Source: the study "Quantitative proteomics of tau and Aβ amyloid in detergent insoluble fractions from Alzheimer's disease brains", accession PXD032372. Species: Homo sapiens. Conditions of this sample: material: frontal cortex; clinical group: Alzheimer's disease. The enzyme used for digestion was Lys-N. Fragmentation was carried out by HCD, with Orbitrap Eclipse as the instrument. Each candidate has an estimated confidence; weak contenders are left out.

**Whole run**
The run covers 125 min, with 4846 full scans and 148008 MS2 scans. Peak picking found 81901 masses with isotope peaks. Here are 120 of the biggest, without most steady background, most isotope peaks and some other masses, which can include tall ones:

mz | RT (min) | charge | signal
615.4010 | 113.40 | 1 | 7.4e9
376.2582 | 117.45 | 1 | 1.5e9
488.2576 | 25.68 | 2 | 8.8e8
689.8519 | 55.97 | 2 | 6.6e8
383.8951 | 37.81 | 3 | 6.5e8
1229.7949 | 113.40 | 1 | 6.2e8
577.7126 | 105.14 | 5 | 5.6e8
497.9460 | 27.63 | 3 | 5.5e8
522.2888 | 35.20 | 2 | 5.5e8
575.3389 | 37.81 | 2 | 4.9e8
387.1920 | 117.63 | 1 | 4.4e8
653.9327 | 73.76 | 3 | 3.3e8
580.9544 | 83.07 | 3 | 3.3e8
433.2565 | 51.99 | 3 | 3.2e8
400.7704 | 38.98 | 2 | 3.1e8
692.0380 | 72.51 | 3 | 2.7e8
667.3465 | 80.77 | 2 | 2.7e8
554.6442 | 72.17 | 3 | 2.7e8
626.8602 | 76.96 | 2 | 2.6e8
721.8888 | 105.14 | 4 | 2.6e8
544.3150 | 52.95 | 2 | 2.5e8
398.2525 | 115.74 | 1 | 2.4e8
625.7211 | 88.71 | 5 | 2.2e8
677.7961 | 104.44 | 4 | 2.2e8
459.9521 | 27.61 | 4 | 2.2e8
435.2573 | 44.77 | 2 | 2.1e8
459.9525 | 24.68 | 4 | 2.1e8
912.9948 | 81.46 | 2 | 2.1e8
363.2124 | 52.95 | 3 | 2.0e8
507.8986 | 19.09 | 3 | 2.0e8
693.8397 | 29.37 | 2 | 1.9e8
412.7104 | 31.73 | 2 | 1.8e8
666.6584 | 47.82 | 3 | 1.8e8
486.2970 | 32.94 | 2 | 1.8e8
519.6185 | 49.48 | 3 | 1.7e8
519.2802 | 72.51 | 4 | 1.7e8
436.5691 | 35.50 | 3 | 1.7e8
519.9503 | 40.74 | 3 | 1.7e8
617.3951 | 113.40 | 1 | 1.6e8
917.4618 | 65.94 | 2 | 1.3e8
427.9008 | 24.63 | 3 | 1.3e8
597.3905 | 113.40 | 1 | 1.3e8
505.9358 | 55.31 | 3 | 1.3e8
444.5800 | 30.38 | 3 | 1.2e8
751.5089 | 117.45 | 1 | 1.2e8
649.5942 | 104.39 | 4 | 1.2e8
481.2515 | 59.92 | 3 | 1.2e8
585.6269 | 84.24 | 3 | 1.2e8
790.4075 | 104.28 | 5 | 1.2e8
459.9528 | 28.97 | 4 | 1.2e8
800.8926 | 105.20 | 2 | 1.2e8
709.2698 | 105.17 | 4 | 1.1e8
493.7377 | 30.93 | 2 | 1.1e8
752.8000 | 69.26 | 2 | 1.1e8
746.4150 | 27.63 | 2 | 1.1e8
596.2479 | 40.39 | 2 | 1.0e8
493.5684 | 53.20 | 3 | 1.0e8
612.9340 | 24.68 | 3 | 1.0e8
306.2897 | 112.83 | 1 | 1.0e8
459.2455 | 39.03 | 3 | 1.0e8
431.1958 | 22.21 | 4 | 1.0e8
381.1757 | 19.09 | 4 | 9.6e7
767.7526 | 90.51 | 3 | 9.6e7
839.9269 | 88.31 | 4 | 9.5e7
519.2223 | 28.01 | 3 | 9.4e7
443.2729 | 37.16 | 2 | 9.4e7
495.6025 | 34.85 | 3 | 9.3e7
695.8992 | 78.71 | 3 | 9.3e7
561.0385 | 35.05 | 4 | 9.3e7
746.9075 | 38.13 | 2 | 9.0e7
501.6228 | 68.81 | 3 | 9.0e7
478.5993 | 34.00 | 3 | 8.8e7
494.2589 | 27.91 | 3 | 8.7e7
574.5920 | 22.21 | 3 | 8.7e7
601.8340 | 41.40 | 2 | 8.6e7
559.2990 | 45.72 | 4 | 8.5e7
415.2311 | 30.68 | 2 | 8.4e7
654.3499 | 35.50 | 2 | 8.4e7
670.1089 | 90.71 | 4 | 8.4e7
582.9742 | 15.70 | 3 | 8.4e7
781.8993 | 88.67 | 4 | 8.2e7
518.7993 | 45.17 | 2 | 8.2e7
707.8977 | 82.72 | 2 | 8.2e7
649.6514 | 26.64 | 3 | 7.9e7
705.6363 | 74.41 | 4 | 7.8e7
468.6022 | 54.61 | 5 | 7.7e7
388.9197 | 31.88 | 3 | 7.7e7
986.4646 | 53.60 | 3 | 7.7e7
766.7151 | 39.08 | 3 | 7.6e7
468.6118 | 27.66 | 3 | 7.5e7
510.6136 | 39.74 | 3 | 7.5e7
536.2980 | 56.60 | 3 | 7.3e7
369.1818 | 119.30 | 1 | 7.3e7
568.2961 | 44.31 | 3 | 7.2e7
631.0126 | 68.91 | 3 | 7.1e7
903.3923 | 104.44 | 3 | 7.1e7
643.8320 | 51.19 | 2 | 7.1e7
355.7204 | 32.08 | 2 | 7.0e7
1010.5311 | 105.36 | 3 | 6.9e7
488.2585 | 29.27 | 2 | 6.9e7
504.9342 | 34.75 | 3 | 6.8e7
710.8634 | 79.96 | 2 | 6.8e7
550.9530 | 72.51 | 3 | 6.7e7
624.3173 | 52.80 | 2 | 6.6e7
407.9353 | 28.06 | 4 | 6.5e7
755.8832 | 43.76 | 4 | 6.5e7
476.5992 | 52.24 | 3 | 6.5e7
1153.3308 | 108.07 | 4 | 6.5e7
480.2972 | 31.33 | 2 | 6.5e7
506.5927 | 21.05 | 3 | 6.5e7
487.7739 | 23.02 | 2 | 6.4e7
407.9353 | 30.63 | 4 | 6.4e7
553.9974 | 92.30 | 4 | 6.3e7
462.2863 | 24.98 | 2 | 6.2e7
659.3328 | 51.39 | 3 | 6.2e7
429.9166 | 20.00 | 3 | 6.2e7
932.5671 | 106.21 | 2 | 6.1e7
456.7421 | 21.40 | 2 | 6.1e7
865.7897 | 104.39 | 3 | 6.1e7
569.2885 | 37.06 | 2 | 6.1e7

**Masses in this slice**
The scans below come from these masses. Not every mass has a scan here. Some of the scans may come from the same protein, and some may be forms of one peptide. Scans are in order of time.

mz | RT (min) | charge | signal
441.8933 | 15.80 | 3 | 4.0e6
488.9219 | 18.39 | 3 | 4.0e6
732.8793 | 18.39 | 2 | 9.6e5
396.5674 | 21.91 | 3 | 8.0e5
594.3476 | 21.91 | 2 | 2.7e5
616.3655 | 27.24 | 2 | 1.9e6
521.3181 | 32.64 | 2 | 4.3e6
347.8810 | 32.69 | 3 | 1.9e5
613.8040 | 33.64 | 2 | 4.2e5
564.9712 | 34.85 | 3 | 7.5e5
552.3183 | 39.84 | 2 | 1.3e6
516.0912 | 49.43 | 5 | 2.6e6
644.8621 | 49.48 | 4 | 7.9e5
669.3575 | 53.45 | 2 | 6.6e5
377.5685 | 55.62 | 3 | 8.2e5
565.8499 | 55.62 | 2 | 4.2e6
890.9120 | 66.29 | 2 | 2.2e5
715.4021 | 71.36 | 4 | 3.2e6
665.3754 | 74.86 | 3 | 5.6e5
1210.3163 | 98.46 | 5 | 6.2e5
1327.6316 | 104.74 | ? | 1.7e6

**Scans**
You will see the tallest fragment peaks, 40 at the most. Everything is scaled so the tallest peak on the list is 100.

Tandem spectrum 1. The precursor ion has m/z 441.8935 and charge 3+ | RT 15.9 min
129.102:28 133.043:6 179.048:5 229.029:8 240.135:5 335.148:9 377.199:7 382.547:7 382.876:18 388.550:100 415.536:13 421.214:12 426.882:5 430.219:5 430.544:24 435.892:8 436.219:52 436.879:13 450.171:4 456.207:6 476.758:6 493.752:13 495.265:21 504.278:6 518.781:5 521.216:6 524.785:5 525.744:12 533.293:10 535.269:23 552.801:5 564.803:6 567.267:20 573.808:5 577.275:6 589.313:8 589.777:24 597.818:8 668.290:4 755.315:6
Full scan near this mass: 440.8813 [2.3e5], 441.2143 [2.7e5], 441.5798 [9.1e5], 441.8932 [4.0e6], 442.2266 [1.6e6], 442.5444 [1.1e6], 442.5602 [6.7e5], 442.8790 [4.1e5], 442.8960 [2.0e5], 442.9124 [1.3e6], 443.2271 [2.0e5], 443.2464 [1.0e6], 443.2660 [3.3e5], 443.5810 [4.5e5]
Marked peaks:
133.043 → imm(C(cam))
179.048 → y1
240.135 → b2-NH3
335.148 → y2
435.892 → prec-H2O+++
436.219 → prec-NH3+++
450.171 → y3
456.207 → y7++
495.265 → b8++
521.216 → y4
525.744 → y8-NH3++
564.803 → b9-NH3++
589.777 → y9-NH3++
668.290 → y5
755.315 → y6
Possible peptides:
  KQRRSFADRC(cam), very strong, 99%
Protein: Microtubule-associated protein 1 light chain 3 alpha (MAP1LC3A, Q9H492)

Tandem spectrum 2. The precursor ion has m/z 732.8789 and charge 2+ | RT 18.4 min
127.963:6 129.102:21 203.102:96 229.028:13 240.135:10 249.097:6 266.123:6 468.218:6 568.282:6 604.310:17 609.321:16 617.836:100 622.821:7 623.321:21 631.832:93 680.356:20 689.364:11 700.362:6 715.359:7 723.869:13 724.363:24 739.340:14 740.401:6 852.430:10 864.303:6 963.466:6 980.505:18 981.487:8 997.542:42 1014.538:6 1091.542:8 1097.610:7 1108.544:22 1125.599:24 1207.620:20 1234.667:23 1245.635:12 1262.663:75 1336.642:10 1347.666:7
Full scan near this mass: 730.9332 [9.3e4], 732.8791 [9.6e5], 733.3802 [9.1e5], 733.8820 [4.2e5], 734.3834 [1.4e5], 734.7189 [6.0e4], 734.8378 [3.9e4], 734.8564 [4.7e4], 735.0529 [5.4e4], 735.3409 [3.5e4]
Marked peaks:
203.102 → y2
240.135 → b2-H2O
266.123 → internal QH
468.218 → y4
604.310 → y10++
622.821 → b10-H2O++
623.321 → b10-NH3++
631.832 → b10++
680.356 → b11++
723.869 → prec-H2O++
724.363 → prec-NH3++
739.340 → y6
852.430 → y7
963.466 → y8-NH3
997.542 → b8
1097.610 → a9
1108.544 → y9
1125.599 → b9
1207.620 → y10
1234.667 → a10
1245.635 → b10-NH3
1262.663 → b10
1336.642 → y11
Possible peptides:
  KEVQQIRDQHPS, very strong, 99%
Protein: Microtubule-associated protein 1 light chain 3 alpha (MAP1LC3A, Q9H492)

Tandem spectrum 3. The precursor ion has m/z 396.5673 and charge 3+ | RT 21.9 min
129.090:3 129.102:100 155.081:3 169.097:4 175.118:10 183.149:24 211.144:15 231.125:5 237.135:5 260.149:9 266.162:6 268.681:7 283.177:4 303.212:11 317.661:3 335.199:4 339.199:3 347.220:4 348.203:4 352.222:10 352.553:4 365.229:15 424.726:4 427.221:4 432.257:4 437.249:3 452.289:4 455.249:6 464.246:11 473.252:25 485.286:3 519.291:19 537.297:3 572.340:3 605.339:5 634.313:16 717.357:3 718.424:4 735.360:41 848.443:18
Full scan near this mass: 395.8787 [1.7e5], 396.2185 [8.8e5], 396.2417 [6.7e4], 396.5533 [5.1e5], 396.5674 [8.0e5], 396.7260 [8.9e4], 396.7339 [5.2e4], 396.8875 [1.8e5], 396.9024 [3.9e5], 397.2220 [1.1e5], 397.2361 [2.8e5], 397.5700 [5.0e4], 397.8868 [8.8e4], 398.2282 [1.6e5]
Marked peaks:
266.162 → b2
335.199 → y7++
347.220 → b3-H2O
348.203 → b3-NH3
365.229 → b3
485.286 → b10++
572.340 → y6
Possible peptides:
  KHVPGPGKPALS, strong, 90%
Protein: APC membrane recruitment protein 2 (AMER2, Q8N7J2)

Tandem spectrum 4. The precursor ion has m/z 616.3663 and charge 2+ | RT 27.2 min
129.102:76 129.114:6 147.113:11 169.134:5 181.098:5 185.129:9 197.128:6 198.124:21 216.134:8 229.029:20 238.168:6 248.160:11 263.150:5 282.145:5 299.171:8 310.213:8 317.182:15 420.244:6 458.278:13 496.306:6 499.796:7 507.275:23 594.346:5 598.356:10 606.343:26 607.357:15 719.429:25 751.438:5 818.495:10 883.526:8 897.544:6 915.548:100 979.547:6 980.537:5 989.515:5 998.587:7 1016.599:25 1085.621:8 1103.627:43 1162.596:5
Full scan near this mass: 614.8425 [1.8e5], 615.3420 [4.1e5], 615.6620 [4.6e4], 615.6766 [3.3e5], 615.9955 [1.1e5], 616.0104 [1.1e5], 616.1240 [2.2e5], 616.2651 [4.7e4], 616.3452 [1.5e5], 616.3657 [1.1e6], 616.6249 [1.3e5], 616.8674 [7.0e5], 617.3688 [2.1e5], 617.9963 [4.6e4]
Marked peaks:
129.102 → y1-H2O
147.113 → y1
169.134 → internal PV-CO
197.128 → internal PV
198.124 → b2-H2O
216.134 → b2
248.160 → y2
299.171 → b3-H2O
310.213 → internal PVI
317.182 → b3
420.244 → y4
458.278 → y9++
499.796 → y10-H2O++
507.275 → y5
606.343 → y6
607.357 → prec-H2O++
719.429 → y7
818.495 → y8
883.526 → b9
897.544 → y9-H2O
915.548 → y9
998.587 → y10-H2O
1016.599 → y10
1085.621 → b11
1103.627 → y11
Possible peptides:
  KSTPVIVSATTK, very strong, 99%
Protein: A-kinase anchor protein 12 (AKAP12, Q02952)

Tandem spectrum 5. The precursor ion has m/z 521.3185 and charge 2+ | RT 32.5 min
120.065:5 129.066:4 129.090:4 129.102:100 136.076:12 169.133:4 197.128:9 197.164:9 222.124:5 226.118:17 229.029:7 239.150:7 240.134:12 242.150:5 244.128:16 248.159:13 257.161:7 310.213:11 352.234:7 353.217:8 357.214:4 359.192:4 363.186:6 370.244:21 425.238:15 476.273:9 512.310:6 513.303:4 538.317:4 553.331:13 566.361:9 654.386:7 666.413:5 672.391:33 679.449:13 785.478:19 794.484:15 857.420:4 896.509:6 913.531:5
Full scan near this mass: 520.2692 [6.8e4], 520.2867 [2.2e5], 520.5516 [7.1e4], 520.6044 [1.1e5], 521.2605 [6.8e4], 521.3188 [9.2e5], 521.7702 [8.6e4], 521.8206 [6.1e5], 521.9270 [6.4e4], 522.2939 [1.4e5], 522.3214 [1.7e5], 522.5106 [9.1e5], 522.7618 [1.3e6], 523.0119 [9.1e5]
Marked peaks:
120.065 → y1
169.133 → internal PV-CO
197.128 → internal PV
239.150 → b2-H2O
240.134 → b2-NH3
242.150 → internal QL
244.128 → internal DK
248.159 → y2
257.161 → b2
310.213 → internal LPV
352.234 → b3-H2O
353.217 → b3-NH3
357.214 → internal LDK
363.186 → y3
370.244 → b3
425.238 → internal PVLD
476.273 → y4
512.310 → prec-H2O++
553.331 → internal PVLDK
566.361 → b5
654.386 → y6-H2O
672.391 → y6
679.449 → b6
785.478 → y7
794.484 → b7
896.509 → y8-NH3
913.531 → y8
Possible peptides:
  KQLPVLDKT, very strong, 99%
Protein: Microtubule-associated protein 1 light chain 3 alpha (MAP1LC3A, Q9H492) (or a close relative)

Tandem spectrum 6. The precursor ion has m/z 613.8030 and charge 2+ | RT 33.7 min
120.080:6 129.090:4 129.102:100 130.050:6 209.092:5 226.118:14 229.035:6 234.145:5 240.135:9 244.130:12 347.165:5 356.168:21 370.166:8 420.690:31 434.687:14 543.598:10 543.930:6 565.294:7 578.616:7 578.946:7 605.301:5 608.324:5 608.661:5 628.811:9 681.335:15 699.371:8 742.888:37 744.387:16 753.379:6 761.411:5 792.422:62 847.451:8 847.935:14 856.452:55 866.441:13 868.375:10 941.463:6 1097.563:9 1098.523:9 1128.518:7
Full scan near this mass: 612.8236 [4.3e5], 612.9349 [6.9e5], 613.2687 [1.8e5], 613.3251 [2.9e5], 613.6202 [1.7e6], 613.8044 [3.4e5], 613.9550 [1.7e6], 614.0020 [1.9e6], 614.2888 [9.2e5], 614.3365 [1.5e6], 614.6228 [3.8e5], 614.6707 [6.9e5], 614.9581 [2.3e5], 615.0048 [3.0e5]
Marked peaks:
226.118 → b2-H2O
244.130 → b2
605.301 → prec-NH3++
1098.523 → y10
Possible peptides:
  KDDALELQSHA, weak, 60%
Protein: A-kinase anchor protein 12 (AKAP12, Q02952), if the peptide is right

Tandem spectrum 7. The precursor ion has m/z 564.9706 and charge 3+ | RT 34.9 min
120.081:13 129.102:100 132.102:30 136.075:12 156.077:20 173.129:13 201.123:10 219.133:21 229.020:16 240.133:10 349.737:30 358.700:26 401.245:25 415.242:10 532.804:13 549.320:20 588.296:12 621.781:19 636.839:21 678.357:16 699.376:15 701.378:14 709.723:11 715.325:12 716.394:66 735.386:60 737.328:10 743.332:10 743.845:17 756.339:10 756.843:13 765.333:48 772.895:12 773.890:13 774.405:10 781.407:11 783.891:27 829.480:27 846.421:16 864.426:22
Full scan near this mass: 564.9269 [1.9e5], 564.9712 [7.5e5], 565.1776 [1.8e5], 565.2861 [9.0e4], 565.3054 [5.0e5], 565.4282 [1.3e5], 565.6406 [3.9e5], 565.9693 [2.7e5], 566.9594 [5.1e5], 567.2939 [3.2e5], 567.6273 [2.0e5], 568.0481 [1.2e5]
Marked peaks:
129.102 → b2++
132.102 → y1
201.123 → y2-H2O
219.133 → y2
358.700 → b7++
415.242 → b8++
549.320 → y5
636.839 → b12++
716.394 → b7
735.386 → y7
772.895 → b15-NH3++
781.407 → b15++
829.480 → b8
846.421 → y8-H2O
864.426 → y8
Possible peptides:
  KKGLSSDLEGEKTTSL, very strong, 99%
Protein: A-kinase anchor protein 12 (AKAP12, Q02952)

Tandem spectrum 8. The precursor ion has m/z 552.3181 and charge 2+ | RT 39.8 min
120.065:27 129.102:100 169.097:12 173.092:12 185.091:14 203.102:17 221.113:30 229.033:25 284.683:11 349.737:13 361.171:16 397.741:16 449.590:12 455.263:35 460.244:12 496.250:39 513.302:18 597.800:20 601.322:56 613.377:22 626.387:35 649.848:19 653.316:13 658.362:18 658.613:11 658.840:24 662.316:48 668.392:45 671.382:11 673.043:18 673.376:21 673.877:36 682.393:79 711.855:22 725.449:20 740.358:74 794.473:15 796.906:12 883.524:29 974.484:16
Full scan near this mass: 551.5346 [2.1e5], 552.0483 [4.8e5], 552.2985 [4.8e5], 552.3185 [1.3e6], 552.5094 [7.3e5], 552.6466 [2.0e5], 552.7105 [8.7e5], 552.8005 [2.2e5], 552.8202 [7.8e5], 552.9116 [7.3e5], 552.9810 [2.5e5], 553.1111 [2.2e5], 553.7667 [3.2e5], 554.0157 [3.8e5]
Marked peaks:
120.065 → y1
203.102 → y2-H2O
221.113 → y2
361.171 → y4-H2O
397.741 → b8-H2O++
460.244 → y5-H2O
513.302 → b5
626.387 → b6
725.449 → b7
794.473 → b8-H2O
883.524 → b9
Possible peptides:
  KSTPVIVSATT, very strong, 99%
Protein: A-kinase anchor protein 12 (AKAP12, Q02952)

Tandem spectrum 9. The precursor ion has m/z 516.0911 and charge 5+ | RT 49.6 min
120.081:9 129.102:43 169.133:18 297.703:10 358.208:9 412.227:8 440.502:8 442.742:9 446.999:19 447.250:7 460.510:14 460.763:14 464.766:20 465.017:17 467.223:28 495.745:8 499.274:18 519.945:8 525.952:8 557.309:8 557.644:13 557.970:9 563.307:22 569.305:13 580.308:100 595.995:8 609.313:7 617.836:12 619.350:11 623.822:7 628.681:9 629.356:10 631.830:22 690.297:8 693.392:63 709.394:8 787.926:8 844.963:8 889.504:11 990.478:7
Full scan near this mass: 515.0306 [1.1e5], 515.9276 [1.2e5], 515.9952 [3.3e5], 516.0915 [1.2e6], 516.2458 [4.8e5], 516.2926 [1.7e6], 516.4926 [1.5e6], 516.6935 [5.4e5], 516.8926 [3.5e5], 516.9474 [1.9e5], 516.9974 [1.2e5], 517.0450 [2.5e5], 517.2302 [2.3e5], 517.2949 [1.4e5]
Marked peaks:
467.223 → y3
499.274 → b8++
563.307 → b9++
580.308 → y4
628.681 → b16+++
631.830 → b10++
693.392 → y5
709.394 → b6-NH3
787.926 → b13++
889.504 → y7
Possible peptides:
  KEVQQIRDQHPSKIPVIIERY, strong, 90%
Protein: Microtubule-associated protein 1 light chain 3 alpha (MAP1LC3A, Q9H492)

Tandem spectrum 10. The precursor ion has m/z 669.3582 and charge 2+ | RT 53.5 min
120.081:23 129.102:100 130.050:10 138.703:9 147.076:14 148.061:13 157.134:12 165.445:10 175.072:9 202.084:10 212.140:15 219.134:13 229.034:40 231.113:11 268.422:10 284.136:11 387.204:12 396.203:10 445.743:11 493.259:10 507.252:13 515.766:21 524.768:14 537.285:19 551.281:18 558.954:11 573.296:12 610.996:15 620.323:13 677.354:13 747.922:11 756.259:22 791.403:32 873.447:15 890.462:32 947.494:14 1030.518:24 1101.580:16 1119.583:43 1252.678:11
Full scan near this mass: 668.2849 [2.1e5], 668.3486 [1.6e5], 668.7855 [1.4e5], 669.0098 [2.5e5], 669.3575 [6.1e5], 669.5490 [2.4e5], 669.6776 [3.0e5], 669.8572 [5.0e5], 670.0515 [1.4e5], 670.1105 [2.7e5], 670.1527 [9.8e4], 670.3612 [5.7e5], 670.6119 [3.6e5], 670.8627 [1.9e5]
Marked peaks:
120.081 → imm(F)
202.084 → internal SN
219.134 → y2
387.204 → b8-H2O++
396.203 → b8++
445.743 → b9++
515.766 → b11-H2O++
524.768 → b11++
551.281 → b12-H2O++
573.296 → b6-NH3
677.354 → b7
791.403 → b8
873.447 → b9-NH3
890.462 → b9
947.494 → b10
1030.518 → b11-H2O
1101.580 → b12-H2O
1119.583 → b12
Possible peptides:
  KATAAFSNVGTAIS, strong, 90%
Protein: Tumor protein D53 (TPD52L1, Q16890)

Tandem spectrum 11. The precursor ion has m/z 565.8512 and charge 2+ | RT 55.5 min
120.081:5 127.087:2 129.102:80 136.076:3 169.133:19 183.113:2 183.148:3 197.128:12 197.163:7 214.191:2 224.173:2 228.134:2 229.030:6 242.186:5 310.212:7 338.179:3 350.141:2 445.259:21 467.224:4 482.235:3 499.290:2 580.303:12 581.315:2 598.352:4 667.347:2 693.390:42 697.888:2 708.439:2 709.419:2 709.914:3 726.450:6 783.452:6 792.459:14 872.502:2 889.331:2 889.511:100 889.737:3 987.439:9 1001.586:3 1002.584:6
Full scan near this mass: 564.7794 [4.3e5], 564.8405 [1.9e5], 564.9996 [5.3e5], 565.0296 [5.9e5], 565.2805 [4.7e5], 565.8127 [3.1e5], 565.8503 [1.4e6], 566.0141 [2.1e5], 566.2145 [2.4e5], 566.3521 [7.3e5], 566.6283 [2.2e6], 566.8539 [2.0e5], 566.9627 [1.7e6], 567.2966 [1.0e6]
Compared with scan 9, the neutral mass is about 1445.73 Da lighter. Shared peaks include that scan's y3, y4, y5 and y7.
Marked peaks:
136.076 → imm(Y)
169.133 → internal PV-CO
197.128 → internal PV
214.191 → a2
224.173 → b2-H2O
242.186 → b2
310.212 → internal IPV
338.179 → y2
445.259 → y7++
467.224 → y3
580.303 → y4
693.390 → y5
708.439 → internal PVIIER
792.459 → y6
889.511 → y7
1002.584 → y8
Possible peptides:
  KIPVIIERY, very strong, 99%
Protein: Microtubule-associated protein 1 light chain 3 alpha (MAP1LC3A, Q9H492) (or a close relative)

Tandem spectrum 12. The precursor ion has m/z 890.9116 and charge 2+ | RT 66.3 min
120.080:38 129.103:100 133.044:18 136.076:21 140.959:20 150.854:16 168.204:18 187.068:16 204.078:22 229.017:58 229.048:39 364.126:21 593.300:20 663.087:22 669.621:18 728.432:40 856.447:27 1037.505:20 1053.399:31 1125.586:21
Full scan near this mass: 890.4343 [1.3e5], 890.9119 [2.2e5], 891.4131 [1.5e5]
Marked peaks:
120.080 → imm(F)
133.044 → imm(C(cam))
187.068 → y2-NH3
364.126 → y3
728.432 → b7
1053.399 → y10
Possible peptides:
  KGLNLTTPGESDGFC(cam)AN, weak, 60%
Protein: Coronin-7 (CORO7, P57737), if the peptide is right

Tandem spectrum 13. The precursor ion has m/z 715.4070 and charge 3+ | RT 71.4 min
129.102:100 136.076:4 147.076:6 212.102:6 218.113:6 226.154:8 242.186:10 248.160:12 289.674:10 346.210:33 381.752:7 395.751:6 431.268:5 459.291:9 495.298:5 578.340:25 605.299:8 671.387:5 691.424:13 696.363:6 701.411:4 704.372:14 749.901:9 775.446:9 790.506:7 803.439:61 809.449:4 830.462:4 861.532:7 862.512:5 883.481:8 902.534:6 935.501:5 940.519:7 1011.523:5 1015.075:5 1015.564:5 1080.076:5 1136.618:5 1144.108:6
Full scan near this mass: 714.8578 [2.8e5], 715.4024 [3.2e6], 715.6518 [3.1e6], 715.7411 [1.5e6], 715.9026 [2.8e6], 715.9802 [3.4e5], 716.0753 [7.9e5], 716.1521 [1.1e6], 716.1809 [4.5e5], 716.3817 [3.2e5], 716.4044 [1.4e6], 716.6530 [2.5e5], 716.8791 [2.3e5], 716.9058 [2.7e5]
Marked peaks: -
Possible peptides: not identified
Several fragments fit a peptide of similar m/z: KLQAHLVAQTNLLRNQAEEELIKAQ, 4+, precursor 715.40. Ions: y1 147.076, y2 218.113, b2 242.186, y3 346.210, y4 459.291, b5 578.340, b6 691.424, y7 830.462, b8 861.532

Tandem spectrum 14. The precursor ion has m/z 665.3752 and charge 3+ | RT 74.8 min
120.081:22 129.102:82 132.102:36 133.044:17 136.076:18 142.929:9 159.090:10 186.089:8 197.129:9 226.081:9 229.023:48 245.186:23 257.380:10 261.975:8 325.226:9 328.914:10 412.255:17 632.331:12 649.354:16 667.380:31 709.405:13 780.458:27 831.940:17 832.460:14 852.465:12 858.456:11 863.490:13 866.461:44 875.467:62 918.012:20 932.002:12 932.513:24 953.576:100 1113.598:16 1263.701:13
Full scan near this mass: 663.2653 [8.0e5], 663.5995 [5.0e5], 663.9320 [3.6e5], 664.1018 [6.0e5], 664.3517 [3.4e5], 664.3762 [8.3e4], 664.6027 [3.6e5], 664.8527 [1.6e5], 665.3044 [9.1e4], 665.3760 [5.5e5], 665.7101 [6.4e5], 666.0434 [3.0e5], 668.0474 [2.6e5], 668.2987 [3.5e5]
Marked peaks:
132.102 → y1
133.044 → imm(C(cam))
197.129 → internal PV
245.186 → y2
325.226 → b3
412.255 → b4
649.354 → b7-H2O
667.380 → b7
780.458 → b8
831.940 → b16++
863.490 → b9-H2O
866.461 → b17-H2O++
875.467 → b17++
932.002 → b18++
953.576 → y9
1113.598 → y10
Possible peptides:
  KPVSPGTITC(cam)PLRTPGSLL, very strong, 99%
Protein: APC membrane recruitment protein 2 (AMER2, Q8N7J2)

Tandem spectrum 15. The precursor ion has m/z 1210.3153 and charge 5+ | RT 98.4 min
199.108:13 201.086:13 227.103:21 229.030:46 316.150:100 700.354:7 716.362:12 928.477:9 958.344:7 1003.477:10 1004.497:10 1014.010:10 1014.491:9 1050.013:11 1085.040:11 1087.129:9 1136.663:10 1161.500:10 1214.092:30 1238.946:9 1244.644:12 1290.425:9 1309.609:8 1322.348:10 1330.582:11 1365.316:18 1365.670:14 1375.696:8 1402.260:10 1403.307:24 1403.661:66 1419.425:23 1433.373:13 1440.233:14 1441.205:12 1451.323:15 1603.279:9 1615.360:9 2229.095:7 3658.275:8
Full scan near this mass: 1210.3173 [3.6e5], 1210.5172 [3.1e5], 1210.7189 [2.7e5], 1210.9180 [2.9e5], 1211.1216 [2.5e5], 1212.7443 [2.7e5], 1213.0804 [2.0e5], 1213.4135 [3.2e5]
Marked peaks: -
Possible peptides: no confident match

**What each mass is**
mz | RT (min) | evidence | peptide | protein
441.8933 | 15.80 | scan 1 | KQRRSFADRC(cam) | MAP1LC3A
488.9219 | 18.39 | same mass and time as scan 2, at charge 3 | KEVQQIRDQHPS | MAP1LC3A
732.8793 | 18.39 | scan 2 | KEVQQIRDQHPS | MAP1LC3A
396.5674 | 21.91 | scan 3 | KHVPGPGKPALS | AMER2
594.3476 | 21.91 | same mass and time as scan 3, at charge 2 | KHVPGPGKPALS | AMER2
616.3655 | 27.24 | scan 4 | KSTPVIVSATTK | AKAP12
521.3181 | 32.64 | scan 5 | KQLPVLDKT | MAP1LC3A (or a close relative)
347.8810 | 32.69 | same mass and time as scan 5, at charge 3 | KQLPVLDKT | MAP1LC3A (or a close relative)
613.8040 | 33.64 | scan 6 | KDDALELQSHA (uncertain) | AKAP12, if the peptide is right
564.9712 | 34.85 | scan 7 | KKGLSSDLEGEKTTSL | AKAP12
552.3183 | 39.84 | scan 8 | KSTPVIVSATT | AKAP12
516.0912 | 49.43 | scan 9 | KEVQQIRDQHPSKIPVIIERY | MAP1LC3A
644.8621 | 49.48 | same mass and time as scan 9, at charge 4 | KEVQQIRDQHPSKIPVIIERY | MAP1LC3A
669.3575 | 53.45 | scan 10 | KATAAFSNVGTAIS | TPD52L1
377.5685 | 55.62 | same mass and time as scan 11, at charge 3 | KIPVIIERY | MAP1LC3A (or a close relative)
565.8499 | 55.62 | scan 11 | KIPVIIERY | MAP1LC3A (or a close relative)
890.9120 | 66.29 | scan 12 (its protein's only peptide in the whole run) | KGLNLTTPGESDGFC(cam)AN (uncertain) | CORO7, if the peptide is right (rests on one peptide)
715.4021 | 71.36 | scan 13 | unlabelled | -
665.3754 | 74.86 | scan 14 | KPVSPGTITC(cam)PLRTPGSLL | AMER2
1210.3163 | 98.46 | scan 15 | unlabelled | -
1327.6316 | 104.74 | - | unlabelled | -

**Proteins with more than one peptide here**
- Scans 1, 2, 5, 9 and 11: 5 peptides of Microtubule-associated protein 1 light chain 3 alpha (MAP1LC3A, Q9H492). These scans cover residues 8-38 and 42-50 of its 121 residues. 2 of the peptides could also come from a close relative.
- Scans 3 and 14: 2 peptides of APC membrane recruitment protein 2 (AMER2, Q8N7J2). These scans cover residues 398-409 and 585-603 of its 671 residues.
- Scans 4, 7 and 8: 3 peptides of A-kinase anchor protein 12 (AKAP12, Q02952). These scans cover residues 1482-1508 of its 1782 residues. Scan 6 may belong here too.